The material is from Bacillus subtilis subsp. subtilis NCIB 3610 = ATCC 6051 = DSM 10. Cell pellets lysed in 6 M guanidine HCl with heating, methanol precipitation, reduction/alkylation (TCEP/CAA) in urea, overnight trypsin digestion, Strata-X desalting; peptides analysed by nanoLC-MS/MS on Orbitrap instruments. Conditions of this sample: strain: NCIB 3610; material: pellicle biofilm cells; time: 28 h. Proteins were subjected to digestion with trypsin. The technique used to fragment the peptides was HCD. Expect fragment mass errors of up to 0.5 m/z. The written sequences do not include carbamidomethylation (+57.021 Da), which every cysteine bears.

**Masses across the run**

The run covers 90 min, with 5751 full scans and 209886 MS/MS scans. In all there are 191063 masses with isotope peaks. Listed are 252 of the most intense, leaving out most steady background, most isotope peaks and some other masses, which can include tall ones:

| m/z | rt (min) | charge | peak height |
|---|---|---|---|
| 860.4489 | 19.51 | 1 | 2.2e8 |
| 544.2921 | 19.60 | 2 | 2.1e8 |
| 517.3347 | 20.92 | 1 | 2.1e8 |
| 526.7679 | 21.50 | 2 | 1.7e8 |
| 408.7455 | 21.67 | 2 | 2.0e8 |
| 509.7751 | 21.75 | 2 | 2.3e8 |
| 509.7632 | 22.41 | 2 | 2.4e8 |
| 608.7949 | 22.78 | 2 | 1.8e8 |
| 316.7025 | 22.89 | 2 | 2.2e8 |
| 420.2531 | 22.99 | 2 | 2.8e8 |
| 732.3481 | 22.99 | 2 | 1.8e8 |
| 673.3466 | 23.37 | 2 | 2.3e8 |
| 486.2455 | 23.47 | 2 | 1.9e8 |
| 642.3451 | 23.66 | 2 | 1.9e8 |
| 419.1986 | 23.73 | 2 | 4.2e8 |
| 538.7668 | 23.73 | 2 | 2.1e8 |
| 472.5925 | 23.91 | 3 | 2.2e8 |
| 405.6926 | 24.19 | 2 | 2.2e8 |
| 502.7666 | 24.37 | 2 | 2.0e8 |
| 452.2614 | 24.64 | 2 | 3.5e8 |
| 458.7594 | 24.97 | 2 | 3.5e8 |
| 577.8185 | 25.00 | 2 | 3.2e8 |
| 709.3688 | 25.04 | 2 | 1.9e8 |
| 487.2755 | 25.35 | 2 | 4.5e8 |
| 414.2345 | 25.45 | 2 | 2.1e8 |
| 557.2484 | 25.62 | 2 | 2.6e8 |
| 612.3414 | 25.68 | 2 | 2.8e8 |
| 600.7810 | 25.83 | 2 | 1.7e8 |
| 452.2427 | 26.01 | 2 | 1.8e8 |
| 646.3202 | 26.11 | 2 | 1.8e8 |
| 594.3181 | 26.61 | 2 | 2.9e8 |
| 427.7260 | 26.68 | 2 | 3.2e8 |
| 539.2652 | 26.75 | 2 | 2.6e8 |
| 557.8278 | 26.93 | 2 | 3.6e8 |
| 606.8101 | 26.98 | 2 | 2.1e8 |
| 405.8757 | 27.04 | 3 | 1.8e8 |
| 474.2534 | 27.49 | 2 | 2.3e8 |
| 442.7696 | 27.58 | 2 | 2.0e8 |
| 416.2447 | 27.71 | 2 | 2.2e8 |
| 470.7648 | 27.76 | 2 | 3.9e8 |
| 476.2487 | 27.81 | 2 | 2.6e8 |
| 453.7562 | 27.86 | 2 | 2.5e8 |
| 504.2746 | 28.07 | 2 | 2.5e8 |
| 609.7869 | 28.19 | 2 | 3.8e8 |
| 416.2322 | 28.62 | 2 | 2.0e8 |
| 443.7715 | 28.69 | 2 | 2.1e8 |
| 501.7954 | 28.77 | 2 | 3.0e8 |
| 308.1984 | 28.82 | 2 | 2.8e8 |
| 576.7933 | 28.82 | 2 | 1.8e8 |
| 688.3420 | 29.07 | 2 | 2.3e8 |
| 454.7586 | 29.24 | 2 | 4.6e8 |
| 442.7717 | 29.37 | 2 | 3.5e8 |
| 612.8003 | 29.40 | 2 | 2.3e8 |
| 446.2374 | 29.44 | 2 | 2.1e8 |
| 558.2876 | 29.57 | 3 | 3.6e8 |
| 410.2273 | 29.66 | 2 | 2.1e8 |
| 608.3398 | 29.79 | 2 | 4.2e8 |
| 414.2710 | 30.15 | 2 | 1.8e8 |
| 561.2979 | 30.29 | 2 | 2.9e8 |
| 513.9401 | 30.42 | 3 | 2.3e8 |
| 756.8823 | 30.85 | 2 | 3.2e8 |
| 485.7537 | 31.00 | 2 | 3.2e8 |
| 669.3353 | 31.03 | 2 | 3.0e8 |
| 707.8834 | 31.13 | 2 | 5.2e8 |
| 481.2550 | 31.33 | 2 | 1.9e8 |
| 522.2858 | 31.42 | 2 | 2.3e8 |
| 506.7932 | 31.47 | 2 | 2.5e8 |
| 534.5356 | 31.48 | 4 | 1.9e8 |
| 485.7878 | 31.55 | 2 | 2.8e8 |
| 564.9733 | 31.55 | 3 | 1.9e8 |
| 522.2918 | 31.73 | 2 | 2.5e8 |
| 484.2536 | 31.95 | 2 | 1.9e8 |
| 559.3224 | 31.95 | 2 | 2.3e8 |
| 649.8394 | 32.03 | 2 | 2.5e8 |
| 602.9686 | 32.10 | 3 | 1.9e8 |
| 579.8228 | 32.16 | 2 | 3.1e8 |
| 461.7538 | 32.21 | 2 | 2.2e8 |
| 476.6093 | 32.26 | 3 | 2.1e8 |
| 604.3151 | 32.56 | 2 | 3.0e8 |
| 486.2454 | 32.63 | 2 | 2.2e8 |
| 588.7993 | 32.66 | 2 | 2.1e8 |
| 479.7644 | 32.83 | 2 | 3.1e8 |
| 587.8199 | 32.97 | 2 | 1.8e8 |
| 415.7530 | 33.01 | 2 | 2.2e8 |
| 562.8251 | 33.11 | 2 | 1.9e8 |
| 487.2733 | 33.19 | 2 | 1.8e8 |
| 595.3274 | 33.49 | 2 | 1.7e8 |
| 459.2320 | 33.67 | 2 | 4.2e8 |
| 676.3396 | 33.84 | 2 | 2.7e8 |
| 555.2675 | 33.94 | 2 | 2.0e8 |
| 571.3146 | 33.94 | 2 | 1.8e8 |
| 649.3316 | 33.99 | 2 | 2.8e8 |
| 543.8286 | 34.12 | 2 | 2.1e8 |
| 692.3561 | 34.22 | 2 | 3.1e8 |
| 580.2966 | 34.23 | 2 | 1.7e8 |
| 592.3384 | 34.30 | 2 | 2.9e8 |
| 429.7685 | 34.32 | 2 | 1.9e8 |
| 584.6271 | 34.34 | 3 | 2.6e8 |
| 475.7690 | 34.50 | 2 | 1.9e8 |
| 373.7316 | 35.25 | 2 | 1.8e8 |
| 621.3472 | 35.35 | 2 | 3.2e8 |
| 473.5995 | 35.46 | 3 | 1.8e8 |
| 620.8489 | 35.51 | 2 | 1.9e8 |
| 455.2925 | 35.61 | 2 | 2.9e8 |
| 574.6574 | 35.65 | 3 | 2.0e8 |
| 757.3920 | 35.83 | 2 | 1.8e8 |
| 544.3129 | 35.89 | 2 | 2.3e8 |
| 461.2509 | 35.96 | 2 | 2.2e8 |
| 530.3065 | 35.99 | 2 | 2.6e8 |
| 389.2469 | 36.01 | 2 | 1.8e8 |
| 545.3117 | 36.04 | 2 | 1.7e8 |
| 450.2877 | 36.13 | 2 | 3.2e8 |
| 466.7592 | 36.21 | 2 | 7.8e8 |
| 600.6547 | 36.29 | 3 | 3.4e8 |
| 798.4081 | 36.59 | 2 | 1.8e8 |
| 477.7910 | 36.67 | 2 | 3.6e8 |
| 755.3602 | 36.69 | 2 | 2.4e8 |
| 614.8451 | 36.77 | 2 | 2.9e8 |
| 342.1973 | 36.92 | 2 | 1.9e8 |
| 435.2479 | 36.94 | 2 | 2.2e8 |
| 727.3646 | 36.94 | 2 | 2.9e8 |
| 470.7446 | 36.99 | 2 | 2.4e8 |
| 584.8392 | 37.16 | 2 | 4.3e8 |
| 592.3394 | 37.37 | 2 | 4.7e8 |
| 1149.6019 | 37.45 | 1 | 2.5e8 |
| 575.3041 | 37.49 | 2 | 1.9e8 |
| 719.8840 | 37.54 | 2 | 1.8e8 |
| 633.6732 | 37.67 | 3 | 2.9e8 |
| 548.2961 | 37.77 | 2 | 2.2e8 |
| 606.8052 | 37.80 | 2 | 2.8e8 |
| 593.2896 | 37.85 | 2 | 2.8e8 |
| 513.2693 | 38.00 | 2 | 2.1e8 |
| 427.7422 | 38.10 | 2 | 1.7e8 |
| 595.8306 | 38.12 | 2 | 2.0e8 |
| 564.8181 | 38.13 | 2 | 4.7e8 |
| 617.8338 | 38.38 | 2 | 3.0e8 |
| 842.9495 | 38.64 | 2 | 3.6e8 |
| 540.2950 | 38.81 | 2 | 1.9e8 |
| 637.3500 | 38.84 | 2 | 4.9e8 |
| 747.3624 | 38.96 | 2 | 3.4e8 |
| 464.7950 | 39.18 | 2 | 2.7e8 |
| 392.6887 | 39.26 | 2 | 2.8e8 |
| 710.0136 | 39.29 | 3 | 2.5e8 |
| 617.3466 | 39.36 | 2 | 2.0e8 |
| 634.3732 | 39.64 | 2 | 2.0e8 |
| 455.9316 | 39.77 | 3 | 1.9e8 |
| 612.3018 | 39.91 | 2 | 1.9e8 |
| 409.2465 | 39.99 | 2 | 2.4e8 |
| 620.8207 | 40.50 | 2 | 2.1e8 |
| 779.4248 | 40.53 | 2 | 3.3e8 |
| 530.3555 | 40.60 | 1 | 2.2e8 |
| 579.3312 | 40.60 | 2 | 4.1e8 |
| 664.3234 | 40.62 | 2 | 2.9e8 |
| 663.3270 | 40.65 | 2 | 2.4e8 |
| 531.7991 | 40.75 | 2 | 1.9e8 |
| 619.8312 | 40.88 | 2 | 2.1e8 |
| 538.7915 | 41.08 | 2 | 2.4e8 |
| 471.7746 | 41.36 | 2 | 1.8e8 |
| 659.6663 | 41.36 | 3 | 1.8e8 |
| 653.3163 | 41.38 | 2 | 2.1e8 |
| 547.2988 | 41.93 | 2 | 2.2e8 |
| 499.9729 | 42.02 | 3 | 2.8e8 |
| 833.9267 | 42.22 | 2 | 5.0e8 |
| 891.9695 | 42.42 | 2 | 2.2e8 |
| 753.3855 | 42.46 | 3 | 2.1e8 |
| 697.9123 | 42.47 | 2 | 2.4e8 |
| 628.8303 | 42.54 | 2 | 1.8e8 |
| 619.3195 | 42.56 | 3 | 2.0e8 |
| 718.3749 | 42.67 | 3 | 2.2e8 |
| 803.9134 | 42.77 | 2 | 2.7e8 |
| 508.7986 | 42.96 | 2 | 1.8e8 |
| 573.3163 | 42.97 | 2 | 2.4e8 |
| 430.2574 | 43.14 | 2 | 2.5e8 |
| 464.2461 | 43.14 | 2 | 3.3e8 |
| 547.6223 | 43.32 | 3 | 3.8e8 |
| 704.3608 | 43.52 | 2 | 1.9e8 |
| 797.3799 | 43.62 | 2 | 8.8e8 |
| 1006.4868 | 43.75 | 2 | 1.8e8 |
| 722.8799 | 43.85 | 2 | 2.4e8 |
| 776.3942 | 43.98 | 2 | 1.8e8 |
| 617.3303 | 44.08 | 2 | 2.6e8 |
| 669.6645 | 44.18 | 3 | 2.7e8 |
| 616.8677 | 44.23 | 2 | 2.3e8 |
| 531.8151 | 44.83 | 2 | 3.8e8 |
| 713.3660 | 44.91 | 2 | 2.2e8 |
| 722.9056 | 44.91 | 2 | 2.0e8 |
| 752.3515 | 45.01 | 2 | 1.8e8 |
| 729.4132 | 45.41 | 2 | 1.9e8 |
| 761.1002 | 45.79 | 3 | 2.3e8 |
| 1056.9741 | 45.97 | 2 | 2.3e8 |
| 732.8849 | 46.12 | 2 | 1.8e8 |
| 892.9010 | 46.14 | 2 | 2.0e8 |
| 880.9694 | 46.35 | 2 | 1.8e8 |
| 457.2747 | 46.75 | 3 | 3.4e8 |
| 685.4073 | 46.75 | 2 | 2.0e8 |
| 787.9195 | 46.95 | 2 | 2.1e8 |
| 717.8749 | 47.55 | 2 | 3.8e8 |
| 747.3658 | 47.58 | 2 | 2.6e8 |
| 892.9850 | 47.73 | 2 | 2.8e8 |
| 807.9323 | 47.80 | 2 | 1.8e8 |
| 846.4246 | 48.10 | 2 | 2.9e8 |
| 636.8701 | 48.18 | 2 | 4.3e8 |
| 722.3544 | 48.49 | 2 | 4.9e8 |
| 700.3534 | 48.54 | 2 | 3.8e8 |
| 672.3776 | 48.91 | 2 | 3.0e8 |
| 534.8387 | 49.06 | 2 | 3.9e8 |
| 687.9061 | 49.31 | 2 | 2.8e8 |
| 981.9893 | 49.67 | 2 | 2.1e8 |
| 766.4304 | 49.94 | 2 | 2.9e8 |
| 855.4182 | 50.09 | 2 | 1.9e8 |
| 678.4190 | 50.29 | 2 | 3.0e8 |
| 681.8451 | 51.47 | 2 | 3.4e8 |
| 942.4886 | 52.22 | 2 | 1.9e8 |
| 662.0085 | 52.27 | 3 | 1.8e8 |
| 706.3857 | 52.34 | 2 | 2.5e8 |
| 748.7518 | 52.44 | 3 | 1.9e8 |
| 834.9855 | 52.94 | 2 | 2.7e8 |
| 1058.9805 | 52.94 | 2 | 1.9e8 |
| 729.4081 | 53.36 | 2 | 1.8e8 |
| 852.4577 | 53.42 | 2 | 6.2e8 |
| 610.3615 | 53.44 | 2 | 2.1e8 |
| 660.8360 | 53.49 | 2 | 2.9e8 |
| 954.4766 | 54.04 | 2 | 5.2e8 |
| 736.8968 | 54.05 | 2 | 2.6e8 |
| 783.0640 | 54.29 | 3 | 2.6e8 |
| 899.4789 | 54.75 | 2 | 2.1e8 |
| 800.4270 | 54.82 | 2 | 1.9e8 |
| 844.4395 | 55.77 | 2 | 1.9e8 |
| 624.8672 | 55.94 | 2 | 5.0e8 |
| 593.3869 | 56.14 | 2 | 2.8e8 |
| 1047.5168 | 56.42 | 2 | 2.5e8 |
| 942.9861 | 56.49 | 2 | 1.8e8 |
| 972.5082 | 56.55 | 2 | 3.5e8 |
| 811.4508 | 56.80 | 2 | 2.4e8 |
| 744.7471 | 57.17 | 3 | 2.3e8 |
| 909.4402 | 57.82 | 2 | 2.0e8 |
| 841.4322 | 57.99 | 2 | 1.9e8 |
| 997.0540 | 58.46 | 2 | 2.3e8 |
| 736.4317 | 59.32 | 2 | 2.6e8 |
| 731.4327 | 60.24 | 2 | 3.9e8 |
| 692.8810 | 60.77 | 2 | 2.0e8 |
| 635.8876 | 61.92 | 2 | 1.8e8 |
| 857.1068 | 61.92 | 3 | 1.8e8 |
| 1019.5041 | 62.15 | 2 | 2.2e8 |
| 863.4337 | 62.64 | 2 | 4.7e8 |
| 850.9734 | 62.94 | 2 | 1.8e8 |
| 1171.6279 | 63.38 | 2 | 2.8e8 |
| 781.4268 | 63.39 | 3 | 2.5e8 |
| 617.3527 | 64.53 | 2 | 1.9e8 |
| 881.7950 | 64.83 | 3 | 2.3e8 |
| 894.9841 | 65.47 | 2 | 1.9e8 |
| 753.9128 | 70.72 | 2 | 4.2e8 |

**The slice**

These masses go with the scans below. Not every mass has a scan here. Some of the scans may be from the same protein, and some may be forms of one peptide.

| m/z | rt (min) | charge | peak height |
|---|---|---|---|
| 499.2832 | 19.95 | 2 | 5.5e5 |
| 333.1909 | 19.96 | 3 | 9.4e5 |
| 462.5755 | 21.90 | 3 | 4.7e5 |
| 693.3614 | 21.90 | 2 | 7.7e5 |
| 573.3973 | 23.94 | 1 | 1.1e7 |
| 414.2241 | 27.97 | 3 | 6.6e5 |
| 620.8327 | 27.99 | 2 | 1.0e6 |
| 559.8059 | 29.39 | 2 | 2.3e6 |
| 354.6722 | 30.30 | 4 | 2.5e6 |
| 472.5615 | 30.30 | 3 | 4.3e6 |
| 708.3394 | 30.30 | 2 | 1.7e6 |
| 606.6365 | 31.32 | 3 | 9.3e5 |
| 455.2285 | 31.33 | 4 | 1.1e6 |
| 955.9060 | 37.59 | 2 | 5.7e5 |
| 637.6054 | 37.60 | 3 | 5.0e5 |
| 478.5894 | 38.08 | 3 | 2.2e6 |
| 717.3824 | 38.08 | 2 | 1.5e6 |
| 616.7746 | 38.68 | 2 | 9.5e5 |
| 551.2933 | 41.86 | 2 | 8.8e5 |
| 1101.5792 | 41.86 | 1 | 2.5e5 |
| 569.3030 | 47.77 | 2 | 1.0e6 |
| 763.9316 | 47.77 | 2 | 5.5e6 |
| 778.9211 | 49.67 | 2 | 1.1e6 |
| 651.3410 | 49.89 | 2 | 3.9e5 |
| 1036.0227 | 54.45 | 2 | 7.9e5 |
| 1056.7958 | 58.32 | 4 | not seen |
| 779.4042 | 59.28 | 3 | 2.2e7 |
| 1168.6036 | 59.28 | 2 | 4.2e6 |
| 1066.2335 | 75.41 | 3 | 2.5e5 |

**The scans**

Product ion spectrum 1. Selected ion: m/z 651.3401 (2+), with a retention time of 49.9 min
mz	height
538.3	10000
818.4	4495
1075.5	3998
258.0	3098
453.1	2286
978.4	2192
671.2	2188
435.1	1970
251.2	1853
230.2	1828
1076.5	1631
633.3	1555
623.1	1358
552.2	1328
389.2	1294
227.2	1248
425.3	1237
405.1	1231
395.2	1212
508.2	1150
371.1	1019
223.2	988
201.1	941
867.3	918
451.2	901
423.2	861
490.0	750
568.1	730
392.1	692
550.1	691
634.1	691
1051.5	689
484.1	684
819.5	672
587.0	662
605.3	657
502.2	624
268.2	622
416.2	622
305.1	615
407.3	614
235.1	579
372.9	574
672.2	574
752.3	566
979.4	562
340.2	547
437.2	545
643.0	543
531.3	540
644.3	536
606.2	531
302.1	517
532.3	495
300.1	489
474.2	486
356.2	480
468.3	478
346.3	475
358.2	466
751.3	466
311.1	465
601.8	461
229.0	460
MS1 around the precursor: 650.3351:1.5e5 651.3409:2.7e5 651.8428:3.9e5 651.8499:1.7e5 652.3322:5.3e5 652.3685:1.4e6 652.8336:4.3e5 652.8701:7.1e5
Labelled peaks: b2 227.2 | y3 395.2 | b4 484.1 | y4 508.2 | y8++ 538.3 | y5 671.2 | y5 isotope 672.2 | y6 818.4 | y6 isotope 819.5 | y7 978.4 | y7 isotope 979.4 | y8 1075.5 | y8 isotope 1076.5
Sequence: LLPCFYIYGR
Reliability: very high
Could also be: none found

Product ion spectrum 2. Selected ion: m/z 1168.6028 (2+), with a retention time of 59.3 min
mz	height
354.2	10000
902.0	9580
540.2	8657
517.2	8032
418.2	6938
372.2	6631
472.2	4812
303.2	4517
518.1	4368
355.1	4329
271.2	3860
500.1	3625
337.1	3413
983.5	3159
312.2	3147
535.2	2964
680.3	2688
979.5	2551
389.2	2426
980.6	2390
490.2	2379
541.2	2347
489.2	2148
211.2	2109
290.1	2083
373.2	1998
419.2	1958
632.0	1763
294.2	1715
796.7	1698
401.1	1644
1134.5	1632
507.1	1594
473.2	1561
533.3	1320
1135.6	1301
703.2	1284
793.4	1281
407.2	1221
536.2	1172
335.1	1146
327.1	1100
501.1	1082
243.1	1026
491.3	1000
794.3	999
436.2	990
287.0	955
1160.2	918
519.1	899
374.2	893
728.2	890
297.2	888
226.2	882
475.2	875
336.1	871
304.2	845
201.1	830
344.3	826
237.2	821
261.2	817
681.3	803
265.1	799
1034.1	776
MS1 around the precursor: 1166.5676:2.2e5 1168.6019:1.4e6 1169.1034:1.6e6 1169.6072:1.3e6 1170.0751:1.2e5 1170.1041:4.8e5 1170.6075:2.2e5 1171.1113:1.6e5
Labelled peaks: a3 243.1 | b3 271.2 | y2 303.2 | a4 344.3 | b4-H2O 354.2 | b4 372.2 | b4 isotope 373.2 | y3-NH3 401.1 | y3 418.2 | y3 isotope 419.2 | a5 507.1 | b5-H2O 517.2 | y4 533.3 | b5 535.2 | b5 isotope 536.2 | y10++ 632.0 | y5 680.3 | y5 isotope 681.3 | y6 793.4 | y13++ 796.7 | y7 979.5 | y16++ 983.5
Sequence: GNVTYPITIDPSVWIFDDRK
Reliability: very high
Could also be: none found

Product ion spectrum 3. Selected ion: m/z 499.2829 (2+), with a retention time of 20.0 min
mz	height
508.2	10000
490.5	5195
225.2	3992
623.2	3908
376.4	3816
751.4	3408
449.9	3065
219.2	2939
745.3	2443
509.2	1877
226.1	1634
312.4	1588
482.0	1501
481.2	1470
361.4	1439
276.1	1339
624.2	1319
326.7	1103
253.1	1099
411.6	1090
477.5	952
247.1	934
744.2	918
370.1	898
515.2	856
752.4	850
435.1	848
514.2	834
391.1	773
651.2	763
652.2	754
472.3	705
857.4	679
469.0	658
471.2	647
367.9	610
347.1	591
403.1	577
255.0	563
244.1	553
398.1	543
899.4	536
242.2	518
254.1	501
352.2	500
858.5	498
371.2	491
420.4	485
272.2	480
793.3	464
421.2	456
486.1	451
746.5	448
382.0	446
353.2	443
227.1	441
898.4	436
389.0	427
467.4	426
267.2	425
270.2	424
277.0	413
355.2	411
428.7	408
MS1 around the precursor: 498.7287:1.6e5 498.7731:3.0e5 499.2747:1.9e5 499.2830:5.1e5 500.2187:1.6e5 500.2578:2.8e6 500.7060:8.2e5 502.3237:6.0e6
Labelled peaks: a2 219.2 | b2 247.1 | y5++ or y2 312.4 | a3 347.1 | y6++ 376.4 | y7++ 449.9 | b4-H2O 472.3 | prec-H2O++ 490.5 | y4 508.2 | y4 isotope 509.2 | y5 623.2 | y5 isotope 624.2 | y6 751.4 | y6 isotope 752.4 | y7 898.4
Sequence: VFKDPVHR
Reliability: very high
Could also be: none found

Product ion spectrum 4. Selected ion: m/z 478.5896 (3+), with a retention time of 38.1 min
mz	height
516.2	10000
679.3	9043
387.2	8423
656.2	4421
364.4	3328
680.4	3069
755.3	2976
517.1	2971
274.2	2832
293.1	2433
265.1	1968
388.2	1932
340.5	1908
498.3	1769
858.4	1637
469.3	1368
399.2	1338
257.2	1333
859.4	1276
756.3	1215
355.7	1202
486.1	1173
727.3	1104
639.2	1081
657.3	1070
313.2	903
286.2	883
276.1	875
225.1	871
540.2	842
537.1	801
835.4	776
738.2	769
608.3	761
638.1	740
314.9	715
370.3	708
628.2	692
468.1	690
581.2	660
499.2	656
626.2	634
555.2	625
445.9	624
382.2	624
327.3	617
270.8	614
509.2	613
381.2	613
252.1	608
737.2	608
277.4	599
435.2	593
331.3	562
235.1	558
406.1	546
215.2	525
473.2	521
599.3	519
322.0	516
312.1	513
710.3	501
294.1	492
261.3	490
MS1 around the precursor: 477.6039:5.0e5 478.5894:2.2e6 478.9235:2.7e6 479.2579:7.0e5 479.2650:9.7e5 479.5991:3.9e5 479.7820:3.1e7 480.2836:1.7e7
Labelled peaks: y2-NH3 257.2 | y2 274.2 | y3 387.2 | y3 isotope 388.2 | b3 399.2 | b4-H2O 468.1 | b4 486.1 | y4-H2O 498.3 | y4 516.2 | y4 isotope 517.1 | b5 599.3 | b6-NH3 639.2 | b6 656.2 | b6 isotope 657.3 | y5 679.3 | y5 isotope 680.4 | b7 755.3 | b7 isotope 756.3 | y7 835.4
Sequence: FNHSLGVYEIVR
Reliability: very high
Could also be: none found

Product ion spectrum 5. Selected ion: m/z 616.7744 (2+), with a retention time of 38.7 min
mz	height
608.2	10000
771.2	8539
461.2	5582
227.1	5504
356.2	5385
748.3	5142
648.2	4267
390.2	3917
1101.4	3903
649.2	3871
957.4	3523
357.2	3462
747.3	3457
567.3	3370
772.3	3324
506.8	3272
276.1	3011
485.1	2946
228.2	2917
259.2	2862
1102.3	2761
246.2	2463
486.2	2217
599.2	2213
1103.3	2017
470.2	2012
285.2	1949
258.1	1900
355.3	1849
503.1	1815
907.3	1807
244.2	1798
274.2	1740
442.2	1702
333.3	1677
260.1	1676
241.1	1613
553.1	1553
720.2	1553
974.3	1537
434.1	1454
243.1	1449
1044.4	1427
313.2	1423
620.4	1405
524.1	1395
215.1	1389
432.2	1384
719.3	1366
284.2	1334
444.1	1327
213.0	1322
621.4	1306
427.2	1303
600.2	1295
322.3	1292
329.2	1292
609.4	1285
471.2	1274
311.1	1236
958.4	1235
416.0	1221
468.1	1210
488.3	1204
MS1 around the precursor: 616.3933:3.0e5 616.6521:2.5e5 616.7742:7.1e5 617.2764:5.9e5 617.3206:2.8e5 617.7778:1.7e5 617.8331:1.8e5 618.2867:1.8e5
Labelled peaks: y2-H2O or b3-H2O 258.1 | y2 276.1 | y4 390.2 | a4 434.1 | b4-H2O 444.1 | y5 461.2 | y7 771.2 | y8 957.4 | y8 isotope 958.4 | y9 1044.4 | y10 1101.4 | y10 isotope 1102.3
Sequence: MGSWYFAGGEK
Reliability: very high
Could also be: none found

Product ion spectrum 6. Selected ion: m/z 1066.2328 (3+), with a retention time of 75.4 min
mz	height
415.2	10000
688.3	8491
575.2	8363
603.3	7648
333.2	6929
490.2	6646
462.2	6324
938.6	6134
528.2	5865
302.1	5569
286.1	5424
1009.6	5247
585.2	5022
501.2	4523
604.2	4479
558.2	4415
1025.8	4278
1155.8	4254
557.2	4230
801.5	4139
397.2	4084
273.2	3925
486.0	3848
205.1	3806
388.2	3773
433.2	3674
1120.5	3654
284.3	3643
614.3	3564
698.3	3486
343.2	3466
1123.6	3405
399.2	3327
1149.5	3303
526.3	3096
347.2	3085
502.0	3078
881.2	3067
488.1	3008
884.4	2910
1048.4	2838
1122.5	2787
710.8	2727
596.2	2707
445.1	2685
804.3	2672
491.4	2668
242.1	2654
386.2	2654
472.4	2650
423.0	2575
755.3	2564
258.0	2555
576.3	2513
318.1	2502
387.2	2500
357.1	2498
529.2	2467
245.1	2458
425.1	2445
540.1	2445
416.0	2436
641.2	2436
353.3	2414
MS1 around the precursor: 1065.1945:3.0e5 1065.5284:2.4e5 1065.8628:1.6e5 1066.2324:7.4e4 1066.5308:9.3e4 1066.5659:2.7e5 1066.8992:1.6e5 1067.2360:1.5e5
Labelled peaks: b2 205.1 | y2-H2O 258.0 | b3 318.1 | y3 333.2 | b4 433.2 | y4-NH3 445.1 | y4 462.2 | b5 490.2 | b5 isotope 491.4 | y5 575.2 | y5 isotope 576.3 | b6 603.3 | y6 688.3 | b8-H2O or y13++ 755.3 | y7 801.5 | y14++ 804.3 | y8 938.6 | y9 1009.6 | y21++ 1120.5 | y10 1122.5 | y22++ 1155.8
Sequence: GFIDGLLGNASTLSTAAVQEELAHILLEGEK
Reliability: very high
Could also be: none found

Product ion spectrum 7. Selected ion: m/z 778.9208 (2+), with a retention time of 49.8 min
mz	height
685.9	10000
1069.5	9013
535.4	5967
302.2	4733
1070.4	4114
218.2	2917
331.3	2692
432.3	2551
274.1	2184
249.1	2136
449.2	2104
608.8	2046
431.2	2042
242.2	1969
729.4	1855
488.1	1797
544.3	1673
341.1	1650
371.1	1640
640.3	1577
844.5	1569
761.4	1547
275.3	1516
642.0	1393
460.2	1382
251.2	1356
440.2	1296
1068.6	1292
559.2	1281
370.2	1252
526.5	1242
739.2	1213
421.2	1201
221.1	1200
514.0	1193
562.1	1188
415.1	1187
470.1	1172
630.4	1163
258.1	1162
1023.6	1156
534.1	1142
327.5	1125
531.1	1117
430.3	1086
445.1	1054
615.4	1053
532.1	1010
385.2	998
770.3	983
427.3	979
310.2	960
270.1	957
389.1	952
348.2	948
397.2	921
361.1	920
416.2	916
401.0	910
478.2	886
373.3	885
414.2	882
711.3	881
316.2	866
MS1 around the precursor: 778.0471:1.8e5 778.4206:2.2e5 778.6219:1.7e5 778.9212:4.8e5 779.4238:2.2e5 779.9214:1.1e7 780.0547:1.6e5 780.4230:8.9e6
Labelled peaks: y2 218.2 | y3 331.3 | b4 341.1 | y4 430.3 | a5 460.2 | b5-H2O 470.1 | b5 488.1 | y10++ 535.4 | y5 559.2 | y11++ 608.8 | y6 630.4 | y13++ 685.9 | y7 729.4 | y8 844.5 | y10 1069.5 | y10 isotope 1070.4
Sequence: VSPGFPQDVAEVIAK
Reliability: very high
Could also be: none found

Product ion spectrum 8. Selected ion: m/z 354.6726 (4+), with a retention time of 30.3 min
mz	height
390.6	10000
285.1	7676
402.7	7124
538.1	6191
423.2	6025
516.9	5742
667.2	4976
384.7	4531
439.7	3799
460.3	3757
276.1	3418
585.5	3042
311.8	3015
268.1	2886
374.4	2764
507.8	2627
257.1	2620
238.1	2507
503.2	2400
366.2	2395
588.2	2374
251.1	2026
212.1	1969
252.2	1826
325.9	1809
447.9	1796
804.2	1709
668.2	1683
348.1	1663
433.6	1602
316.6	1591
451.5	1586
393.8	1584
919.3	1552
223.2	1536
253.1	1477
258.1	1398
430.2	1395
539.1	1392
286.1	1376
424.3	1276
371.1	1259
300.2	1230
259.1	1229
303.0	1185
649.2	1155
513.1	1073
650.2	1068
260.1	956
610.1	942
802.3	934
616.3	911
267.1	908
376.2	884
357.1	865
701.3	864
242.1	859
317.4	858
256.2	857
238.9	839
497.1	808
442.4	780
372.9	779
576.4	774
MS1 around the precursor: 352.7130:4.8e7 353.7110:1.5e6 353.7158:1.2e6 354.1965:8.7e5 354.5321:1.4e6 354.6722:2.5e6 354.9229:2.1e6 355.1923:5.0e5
Labelled peaks: y2 276.1 | b3-H2O or b6-H2O++ 366.2 | y9+++ 390.6 | y6++ 402.7 | y3 423.2 | y3 isotope 424.3 | b7++ or y10+++ 439.7 | y7++ 460.3 | b4 or b8++ 497.1 | y8++ 516.9 | y4 538.1 | y4 isotope 539.1 | y9-H2O++ 576.4 | y9++ 585.5 | y5 667.2 | y5 isotope 668.2 | y6 804.2 | y7 919.3
Sequence: VFHLDHEDFTR
Reliability: very high
Could also be: none found

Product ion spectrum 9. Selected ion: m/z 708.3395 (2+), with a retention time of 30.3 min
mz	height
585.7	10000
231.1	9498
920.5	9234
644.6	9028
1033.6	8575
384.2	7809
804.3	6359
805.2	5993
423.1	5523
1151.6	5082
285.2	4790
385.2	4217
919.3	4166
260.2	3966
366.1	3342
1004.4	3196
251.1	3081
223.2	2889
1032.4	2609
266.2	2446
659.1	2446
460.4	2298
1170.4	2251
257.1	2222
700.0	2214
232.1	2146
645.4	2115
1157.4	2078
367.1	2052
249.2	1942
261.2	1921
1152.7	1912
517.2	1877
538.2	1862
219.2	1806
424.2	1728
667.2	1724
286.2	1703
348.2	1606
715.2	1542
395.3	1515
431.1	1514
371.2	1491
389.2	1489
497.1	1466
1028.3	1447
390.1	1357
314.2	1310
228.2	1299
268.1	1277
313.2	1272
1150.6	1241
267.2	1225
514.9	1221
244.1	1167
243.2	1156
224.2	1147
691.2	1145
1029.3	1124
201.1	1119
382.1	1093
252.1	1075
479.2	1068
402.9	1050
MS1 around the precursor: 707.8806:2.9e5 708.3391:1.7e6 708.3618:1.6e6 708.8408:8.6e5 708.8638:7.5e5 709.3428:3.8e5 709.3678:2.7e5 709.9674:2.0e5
Same neutral mass as scan 8, at another charge and at about the same time. The peaks in common include scan 8's y3, y4, y5, y6, y6++, y7, y7++ and y9++.
Labelled peaks: a2 219.2 | b3-H2O 366.1 | b3 384.2 | y6++ 402.9 | y3 423.1 | y3 isotope 424.2 | y7++ 460.4 | b4-H2O 479.2 | b4 or b8++ 497.1 | y4 538.2 | y9++ 585.7 | y5 667.2 | y6 804.3 | y7 919.3 | y8 1032.4
Sequence: VFHLDHEDFTR
Reliability: very high
Could also be: none found

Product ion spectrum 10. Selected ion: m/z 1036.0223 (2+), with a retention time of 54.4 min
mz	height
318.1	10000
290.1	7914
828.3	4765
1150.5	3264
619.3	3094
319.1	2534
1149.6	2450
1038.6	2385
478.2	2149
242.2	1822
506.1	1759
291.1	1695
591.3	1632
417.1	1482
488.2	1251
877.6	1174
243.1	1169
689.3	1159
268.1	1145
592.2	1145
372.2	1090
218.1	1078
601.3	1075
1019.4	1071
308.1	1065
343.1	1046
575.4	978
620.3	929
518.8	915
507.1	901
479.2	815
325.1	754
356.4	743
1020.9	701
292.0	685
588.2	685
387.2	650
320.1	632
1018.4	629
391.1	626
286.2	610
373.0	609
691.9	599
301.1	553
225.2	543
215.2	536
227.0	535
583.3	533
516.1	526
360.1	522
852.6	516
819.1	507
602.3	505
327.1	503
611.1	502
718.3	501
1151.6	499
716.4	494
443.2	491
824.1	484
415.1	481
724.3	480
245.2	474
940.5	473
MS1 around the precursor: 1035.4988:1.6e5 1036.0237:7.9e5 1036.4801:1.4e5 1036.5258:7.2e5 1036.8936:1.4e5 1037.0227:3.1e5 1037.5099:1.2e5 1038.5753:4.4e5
Labelled peaks: a2 290.1 | b2 318.1 | y3 387.2 | b3 417.1 | y9++ 518.8 | y10++ 575.4 | y5 588.2 | y6 689.3 | y15++ 828.3 | y7 852.6 | y16++ 877.6 | y9-NH3 1019.4 | y10 1149.6
Sequence: WMVPTSGYLPSYTSNLVR
Reliability: high
Could also be: none found

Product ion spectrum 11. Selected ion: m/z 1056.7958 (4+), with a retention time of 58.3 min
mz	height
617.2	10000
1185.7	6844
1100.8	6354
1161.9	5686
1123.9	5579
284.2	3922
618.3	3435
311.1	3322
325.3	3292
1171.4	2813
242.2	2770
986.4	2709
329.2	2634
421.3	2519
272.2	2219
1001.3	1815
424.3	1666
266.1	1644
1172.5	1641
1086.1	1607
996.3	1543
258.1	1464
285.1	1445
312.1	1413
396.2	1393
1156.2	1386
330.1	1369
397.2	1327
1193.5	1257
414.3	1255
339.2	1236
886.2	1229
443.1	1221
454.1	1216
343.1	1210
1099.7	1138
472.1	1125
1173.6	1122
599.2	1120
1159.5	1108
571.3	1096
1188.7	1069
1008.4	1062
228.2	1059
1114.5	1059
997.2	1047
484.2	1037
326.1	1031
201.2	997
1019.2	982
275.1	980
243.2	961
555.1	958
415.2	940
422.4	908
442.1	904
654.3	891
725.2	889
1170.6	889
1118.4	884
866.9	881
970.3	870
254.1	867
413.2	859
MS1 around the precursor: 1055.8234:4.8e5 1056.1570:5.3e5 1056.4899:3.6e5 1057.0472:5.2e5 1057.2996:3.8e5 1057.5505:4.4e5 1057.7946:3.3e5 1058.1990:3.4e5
Labelled peaks: b3 242.2 | y2-H2O 266.1 | y2 284.2 | b4-H2O 311.1 | b4 329.2 | a5 414.3 | y3 421.3 | y3 isotope 422.4 | b5-H2O 424.3 | b6 571.3 | y5 617.2 | y5 isotope 618.3 | y8 1008.4 | y30+++ 1123.9 | b12 1170.6 | y9 1171.4 | y9 isotope 1172.5
Sequence: AAVSLETALNSIVHFSEAGKPIQEGGPVHIYFEDPVHHK
Reliability: high
Could also be: none found

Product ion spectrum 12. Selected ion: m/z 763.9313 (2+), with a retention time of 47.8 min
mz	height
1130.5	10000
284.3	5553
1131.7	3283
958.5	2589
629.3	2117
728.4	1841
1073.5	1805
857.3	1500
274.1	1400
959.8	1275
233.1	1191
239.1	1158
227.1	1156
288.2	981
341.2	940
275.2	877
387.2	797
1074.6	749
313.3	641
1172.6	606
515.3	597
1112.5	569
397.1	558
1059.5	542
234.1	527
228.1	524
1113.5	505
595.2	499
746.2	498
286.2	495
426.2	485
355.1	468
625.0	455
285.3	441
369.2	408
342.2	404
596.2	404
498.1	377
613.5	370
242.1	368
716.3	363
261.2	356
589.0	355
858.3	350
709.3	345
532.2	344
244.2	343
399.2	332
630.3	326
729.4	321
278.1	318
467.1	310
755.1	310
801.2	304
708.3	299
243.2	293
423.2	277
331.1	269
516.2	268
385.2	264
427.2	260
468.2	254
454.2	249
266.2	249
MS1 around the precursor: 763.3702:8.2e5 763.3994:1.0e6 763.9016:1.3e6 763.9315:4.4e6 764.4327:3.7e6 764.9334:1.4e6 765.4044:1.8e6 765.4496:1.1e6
Labelled peaks: b3-H2O 266.2 | b3 284.3 | y2 288.2 | y3 387.2 | b4 397.1 | a5 426.2 | b5 454.2 | y4 515.3 | y4 isotope 516.2 | y5 629.3 | y5 isotope 630.3 | y6 728.4 | y6 isotope 729.4 | y7 857.3 | y7 isotope 858.3 | y8 958.5 | y9 1073.5 | y9 isotope 1074.6 | y10 1130.5 | y10 isotope 1131.7
Sequence: GIILGDTEVNQVLR
Reliability: very high
Could also be: none found

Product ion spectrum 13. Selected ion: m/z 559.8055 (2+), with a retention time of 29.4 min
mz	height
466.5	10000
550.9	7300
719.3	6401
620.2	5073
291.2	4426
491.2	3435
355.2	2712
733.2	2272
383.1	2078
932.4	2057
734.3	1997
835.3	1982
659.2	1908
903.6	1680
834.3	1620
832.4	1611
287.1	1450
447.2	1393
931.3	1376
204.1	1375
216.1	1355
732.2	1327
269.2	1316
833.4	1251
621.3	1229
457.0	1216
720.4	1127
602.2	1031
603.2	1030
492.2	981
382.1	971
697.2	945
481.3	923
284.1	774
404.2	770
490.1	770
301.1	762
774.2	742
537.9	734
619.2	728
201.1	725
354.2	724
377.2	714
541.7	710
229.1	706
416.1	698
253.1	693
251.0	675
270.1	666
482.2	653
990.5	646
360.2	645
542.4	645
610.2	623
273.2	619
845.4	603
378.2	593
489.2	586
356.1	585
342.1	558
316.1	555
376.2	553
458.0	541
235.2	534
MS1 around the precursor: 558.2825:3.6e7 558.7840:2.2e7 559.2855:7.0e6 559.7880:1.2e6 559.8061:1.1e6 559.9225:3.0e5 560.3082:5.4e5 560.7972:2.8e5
Labelled peaks: y2 204.1 | b2 216.1 | b3-H2O 269.2 | y3-H2O 273.2 | b3 287.1 | y3 291.2 | y7++ 360.2 | b4-H2O 382.1 | b4-NH3 383.1 | y4 404.2 | b5-H2O 481.3 | y5 491.2 | y5 isotope 492.2 | prec-H2O++ 550.9 | b6-H2O 610.2 | y6 620.2 | y6 isotope 621.3 | y7 719.3 | y7 isotope 720.4 | y8 832.4 | y9 903.6 | y10 990.5
Sequence: QSAIVESISGK
Reliability: very high
Could also be: none found

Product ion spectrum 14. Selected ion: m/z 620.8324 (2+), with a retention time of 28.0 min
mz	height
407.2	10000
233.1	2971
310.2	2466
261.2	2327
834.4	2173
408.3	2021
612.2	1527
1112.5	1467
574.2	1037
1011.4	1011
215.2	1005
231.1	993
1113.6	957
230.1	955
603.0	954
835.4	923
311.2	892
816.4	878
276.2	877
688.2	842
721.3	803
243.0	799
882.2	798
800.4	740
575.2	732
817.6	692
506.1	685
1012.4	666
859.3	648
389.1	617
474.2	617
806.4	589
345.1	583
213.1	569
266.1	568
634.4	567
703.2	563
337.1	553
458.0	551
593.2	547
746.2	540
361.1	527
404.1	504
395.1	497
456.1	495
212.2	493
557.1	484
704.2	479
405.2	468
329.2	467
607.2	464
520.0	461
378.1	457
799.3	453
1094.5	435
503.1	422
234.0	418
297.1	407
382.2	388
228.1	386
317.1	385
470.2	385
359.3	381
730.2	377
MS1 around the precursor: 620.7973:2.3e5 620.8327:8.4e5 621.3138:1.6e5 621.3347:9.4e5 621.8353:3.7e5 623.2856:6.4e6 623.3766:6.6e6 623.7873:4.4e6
Labelled peaks: b2-H2O 212.2 | b2-NH3 213.1 | b2 230.1 | y2 310.2 | y3-H2O 389.1 | y3 407.2 | y3 isotope 408.3 | y5 607.2 | b5 634.4 | b6 721.3 | a7 806.4 | b7-H2O 816.4 | b7 834.4 | b7 isotope 835.4 | y8 1011.4 | y8 isotope 1012.4 | y9 1112.5 | y9 isotope 1113.6
Sequence: KTEFQSIPYK
Reliability: very high
Could also be: none found

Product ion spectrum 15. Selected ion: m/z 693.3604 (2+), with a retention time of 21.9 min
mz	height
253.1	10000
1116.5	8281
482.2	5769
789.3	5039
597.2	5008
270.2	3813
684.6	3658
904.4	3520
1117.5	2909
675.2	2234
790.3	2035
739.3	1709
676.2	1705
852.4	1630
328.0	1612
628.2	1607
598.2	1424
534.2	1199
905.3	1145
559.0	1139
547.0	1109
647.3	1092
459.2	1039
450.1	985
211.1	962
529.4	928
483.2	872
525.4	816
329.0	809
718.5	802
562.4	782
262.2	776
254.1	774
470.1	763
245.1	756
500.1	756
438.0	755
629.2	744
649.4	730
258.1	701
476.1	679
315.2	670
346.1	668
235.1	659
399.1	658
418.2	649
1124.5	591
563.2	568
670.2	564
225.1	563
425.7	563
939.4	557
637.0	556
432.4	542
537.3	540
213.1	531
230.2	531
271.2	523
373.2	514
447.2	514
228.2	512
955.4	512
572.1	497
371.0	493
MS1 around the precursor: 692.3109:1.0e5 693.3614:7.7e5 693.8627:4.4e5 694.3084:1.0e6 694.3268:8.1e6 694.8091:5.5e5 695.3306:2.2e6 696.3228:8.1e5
Labelled peaks: y2-NH3 245.1 | b2-NH3 253.1 | y2 262.2 | b2 270.2 | y4 447.2 | b4 482.2 | b4 isotope 483.2 | y5 534.2 | y11++ 559.0 | b5 597.2 | b5 isotope 598.2 | y6 647.3 | prec-H2O++ 684.6 | b7 739.3 | y8 789.3 | y8 isotope 790.3 | b8 852.4 | y9 904.4 | y9 isotope 905.3 | b9 939.4 | y11 1116.5 | y11 isotope 1117.5 | b11 1124.5
Sequence: IRPDDAAISNASR
Reliability: very high
Could also be: none found

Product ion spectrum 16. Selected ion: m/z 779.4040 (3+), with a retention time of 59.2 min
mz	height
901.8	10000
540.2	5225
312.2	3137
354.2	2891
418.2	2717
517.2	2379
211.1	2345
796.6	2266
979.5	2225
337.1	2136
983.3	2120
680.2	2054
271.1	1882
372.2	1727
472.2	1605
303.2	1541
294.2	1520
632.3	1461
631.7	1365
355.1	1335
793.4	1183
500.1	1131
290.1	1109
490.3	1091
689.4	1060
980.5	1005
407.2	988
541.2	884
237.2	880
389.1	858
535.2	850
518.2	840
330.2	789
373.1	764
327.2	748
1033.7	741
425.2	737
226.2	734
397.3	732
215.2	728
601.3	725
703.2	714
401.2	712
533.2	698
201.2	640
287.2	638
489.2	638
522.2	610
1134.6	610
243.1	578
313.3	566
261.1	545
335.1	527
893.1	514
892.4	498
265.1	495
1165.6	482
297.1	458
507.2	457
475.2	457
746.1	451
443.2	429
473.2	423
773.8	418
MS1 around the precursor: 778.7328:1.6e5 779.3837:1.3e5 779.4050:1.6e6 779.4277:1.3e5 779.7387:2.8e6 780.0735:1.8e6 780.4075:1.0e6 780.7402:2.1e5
The same neutral mass as scan 2, at another charge and at about the same time. Shared peaks include scan 2's y3, y4, y5, y6, y7, y10++, y13++ and y16++.
Labelled peaks: a3 243.1 | b3 271.1 | y2 303.2 | b4-H2O 354.2 | b4 372.2 | y6++ 397.3 | y3-NH3 401.2 | y3 418.2 | y7++ 490.3 | a5 507.2 | b5-H2O 517.2 | y4 533.2 | b5 535.2 | y8++ 540.2 | y10++ 631.7 | b6 632.3 | y5 680.2 | y11++ or y17+++ 689.4 | y12++ 746.1 | y6 793.4 | y13++ 796.6 | y15++ 901.8 | y7 979.5 | y7 isotope 980.5 | y16++ 983.3 | y17++ 1033.7 | y9 1165.6
Sequence: GNVTYPITIDPSVWIFDDRK
Reliability: very high
Could also be: none found

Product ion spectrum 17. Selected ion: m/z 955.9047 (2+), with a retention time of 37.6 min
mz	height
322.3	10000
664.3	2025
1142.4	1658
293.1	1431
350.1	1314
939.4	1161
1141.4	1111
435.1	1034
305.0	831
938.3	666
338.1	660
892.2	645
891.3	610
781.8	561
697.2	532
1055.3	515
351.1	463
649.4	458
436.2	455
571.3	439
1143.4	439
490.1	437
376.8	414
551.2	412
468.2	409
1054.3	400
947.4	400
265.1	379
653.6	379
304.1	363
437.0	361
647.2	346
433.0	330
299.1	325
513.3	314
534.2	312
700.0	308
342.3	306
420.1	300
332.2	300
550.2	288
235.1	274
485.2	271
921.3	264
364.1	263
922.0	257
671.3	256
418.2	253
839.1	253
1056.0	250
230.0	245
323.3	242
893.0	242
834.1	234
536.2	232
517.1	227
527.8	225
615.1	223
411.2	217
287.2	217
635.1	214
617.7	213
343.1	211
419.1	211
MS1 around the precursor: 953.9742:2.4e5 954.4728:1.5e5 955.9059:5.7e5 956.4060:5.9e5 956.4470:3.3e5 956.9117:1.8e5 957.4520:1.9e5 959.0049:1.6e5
Labelled peaks: y2 304.1 | a3 322.3 | b3 350.1 | y3-NH3 418.2 | y3 435.1 | a4 485.2 | b4 513.3 | y4 550.2 | b6 671.3 | y5 697.2 | y7 891.3 | y8 1054.3 | y9 1141.4
Sequence: DAYYTGVSYGHFDMER
Reliability: very high
Could also be: none found

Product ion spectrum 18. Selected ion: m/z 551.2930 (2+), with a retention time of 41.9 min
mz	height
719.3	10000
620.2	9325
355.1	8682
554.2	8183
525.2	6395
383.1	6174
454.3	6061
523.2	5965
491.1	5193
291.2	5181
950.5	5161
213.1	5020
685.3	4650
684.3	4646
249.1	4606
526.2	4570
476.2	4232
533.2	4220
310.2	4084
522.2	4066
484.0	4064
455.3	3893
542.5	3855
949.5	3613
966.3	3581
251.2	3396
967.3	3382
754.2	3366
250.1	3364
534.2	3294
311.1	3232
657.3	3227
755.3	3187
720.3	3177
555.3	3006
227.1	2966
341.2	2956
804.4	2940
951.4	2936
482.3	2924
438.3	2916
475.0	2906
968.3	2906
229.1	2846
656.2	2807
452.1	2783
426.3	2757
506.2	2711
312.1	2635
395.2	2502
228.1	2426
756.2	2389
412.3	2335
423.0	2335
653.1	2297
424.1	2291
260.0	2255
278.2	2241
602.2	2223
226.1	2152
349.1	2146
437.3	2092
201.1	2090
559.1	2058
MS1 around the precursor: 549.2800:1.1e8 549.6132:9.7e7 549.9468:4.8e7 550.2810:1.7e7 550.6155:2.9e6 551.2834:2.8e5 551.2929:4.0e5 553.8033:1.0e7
Relative to scan 13, the neutral mass is about 17.03 Da lighter. Shared peaks include that scan's y3, y5, y6 and y7.
Labelled peaks: y3 291.2 | b4 383.1 | y9++ 452.1 | y5 491.1 | prec-H2O++ 542.5 | y6 620.2 | y7 719.3 | y7 isotope 720.3
Sequence: [Gln->pyro-Glu]-QSAIVESISGK
Reliability: high
Could also be: none found

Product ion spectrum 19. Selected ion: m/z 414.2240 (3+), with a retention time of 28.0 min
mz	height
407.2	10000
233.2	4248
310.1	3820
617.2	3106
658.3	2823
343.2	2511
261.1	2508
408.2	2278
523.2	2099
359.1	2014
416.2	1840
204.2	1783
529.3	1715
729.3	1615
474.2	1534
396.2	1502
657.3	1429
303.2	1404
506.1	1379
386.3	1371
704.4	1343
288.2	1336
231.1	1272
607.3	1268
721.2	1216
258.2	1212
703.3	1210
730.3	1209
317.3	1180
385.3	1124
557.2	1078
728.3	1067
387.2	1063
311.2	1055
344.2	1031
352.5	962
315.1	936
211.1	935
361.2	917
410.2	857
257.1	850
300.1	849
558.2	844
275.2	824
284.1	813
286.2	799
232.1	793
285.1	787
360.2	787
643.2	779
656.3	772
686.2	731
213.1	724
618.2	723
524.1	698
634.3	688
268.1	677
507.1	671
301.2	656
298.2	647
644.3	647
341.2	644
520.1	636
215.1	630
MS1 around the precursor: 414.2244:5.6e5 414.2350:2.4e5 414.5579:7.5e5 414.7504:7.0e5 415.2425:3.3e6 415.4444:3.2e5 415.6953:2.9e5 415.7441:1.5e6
The same neutral mass as scan 14, in a different charge state and at about the same time. Recurring here: scan 14's b5, b6, y2, y3 and y5.
Labelled peaks: y3++ 204.2 | b2-NH3 213.1 | y2 310.1 | b3-H2O 341.2 | b3 359.1 | b6++ 361.2 | y3 407.2 | y3 isotope 408.2 | b4 or y8++ 506.1 | y4 520.1 | y9++ 557.2 | y5 607.3 | b5 634.3 | b6-H2O 703.3 | b6 721.2
Sequence: KTEFQSIPYK
Reliability: very high
Could also be: none found

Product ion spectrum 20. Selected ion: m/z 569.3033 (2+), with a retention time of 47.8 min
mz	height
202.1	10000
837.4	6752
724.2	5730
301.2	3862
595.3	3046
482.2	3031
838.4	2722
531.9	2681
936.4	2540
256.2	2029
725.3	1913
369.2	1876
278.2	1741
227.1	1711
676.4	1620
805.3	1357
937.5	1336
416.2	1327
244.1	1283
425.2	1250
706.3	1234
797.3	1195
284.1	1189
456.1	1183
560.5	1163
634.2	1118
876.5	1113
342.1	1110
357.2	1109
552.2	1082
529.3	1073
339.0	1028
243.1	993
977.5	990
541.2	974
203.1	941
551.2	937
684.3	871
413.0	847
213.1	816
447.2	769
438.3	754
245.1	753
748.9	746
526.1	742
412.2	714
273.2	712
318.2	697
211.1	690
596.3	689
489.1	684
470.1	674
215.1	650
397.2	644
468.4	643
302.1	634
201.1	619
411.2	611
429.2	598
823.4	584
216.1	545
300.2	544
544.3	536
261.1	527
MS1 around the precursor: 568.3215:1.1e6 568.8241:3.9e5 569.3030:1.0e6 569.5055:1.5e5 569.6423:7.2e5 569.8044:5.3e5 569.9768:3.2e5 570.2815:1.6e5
Labelled peaks: b2 202.1 | y2-NH3 261.1 | a3 273.2 | y2 278.2 | b3-NH3 284.1 | b3 301.2 | b4-NH3 397.2 | y3 425.2 | y4 482.2 | b5-NH3 526.1 | prec-H2O++ 560.5 | y5 595.3 | y5 isotope 596.3 | y6-H2O 706.3 | y6 724.2 | y6 isotope 725.3 | y7 837.4 | y7 isotope 838.4 | y8 936.4 | y8 isotope 937.5
Sequence: SNVLEIGFMK
Reliability: very high
Could also be: none found

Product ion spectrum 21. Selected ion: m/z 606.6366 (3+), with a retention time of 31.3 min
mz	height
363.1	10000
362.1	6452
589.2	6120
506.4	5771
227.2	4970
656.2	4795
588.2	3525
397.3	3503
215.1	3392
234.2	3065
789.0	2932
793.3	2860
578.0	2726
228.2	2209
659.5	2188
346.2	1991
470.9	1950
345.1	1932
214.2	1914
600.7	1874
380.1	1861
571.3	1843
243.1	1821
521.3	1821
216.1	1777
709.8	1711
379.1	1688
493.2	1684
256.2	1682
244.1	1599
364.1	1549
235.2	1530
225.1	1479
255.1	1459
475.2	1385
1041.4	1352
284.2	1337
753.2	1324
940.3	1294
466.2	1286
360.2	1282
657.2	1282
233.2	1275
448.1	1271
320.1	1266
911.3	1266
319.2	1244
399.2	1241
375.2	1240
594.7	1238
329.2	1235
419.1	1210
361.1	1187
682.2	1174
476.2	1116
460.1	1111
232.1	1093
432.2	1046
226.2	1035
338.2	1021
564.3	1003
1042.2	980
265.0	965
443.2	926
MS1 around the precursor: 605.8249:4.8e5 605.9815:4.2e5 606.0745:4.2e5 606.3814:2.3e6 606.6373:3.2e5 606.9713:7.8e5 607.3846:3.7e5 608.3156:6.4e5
Labelled peaks: a2 214.2 | b2-NH3 225.1 | y7++ 397.3 | y3 399.2 | y8++ 470.9 | y9++ 521.3 | y10++ 578.0 | y6 656.2 | y6 isotope 657.2 | y11++ 659.5 | y12++ 709.8 | y14++ 789.0 | y7 793.3 | y8 940.3 | y9 1041.4 | y9 isotope 1042.2
Sequence: QLGTTYLTFHGAEHSR
Reliability: very high
Could also be: none found

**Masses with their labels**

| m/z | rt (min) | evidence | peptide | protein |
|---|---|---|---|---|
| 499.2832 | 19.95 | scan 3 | VFKDPVHR | ywfO |
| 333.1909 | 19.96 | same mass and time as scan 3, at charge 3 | VFKDPVHR | ywfO |
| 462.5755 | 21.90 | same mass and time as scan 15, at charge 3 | IRPDDAAISNASR | tagC |
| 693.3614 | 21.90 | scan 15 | IRPDDAAISNASR | tagC |
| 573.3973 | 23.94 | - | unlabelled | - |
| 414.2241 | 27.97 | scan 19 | KTEFQSIPYK | yjqA |
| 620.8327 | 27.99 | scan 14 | KTEFQSIPYK | yjqA |
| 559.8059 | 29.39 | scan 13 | QSAIVESISGK | ywfO |
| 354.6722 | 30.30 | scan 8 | VFHLDHEDFTR | ywfO |
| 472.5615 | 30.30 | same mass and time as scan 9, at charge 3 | VFHLDHEDFTR | ywfO |
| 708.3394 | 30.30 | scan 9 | VFHLDHEDFTR | ywfO |
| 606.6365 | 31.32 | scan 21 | QLGTTYLTFHGAEHSR | ywfO |
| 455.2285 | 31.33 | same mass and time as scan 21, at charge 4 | QLGTTYLTFHGAEHSR | ywfO |
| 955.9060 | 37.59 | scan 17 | DAYYTGVSYGHFDMER | ywfO |
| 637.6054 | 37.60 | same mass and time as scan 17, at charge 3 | DAYYTGVSYGHFDMER | ywfO |
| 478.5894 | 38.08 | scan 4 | FNHSLGVYEIVR | ywfO |
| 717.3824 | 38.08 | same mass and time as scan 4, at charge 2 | FNHSLGVYEIVR | ywfO |
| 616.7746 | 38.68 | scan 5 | MGSWYFAGGEK | tagC |
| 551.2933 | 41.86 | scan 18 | [Gln->pyro-Glu]-QSAIVESISGK | ywfO |
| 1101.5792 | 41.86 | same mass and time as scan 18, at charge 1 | [Gln->pyro-Glu]-QSAIVESISGK | ywfO |
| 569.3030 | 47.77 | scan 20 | SNVLEIGFMK | tagC |
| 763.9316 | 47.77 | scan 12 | GIILGDTEVNQVLR | ywfO |
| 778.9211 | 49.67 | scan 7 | VSPGFPQDVAEVIAK | ywfO |
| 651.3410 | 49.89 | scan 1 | LLPCFYIYGR | rocB |
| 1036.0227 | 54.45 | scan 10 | WMVPTSGYLPSYTSNLVR | tagC |
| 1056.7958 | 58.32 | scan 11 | AAVSLETALNSIVHFSEAGKPIQEGGPVHIYFEDPVHHK | ylaL |
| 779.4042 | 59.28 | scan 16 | GNVTYPITIDPSVWIFDDRK | ylaL |
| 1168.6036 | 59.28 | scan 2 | GNVTYPITIDPSVWIFDDRK | ylaL |
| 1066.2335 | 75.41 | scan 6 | GFIDGLLGNASTLSTAAVQEELAHILLEGEK | yjqA |

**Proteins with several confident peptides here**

- Scans 2, 11 and 16: 2 peptides of Uncharacterized protein YlaL (ylaL, O07636). These scans cover residues 8-27 and 111-149 of its 161 residues.
- Scans 3, 4, 7, 8, 9, 12, 13, 17, 18 and 21: 8 peptides of Uncharacterized protein YwfO (ywfO, P39651). These scans cover residues 13-20, 46-73, 115-139, 141-155, 181-196 and 389-399 of its 433 residues.
- Scans 5, 10, 15 and 20: 4 peptides of Putative major teichoic acid biosynthesis protein C (tagC, P27622). These scans cover residues 336-353, 392-412 and 417-429 of its 442 residues.
- Scans 6, 14 and 19: 2 peptides of Uncharacterized protein YjqA (yjqA, O34593). These scans cover residues 2-32 and 63-72 of its 125 residues.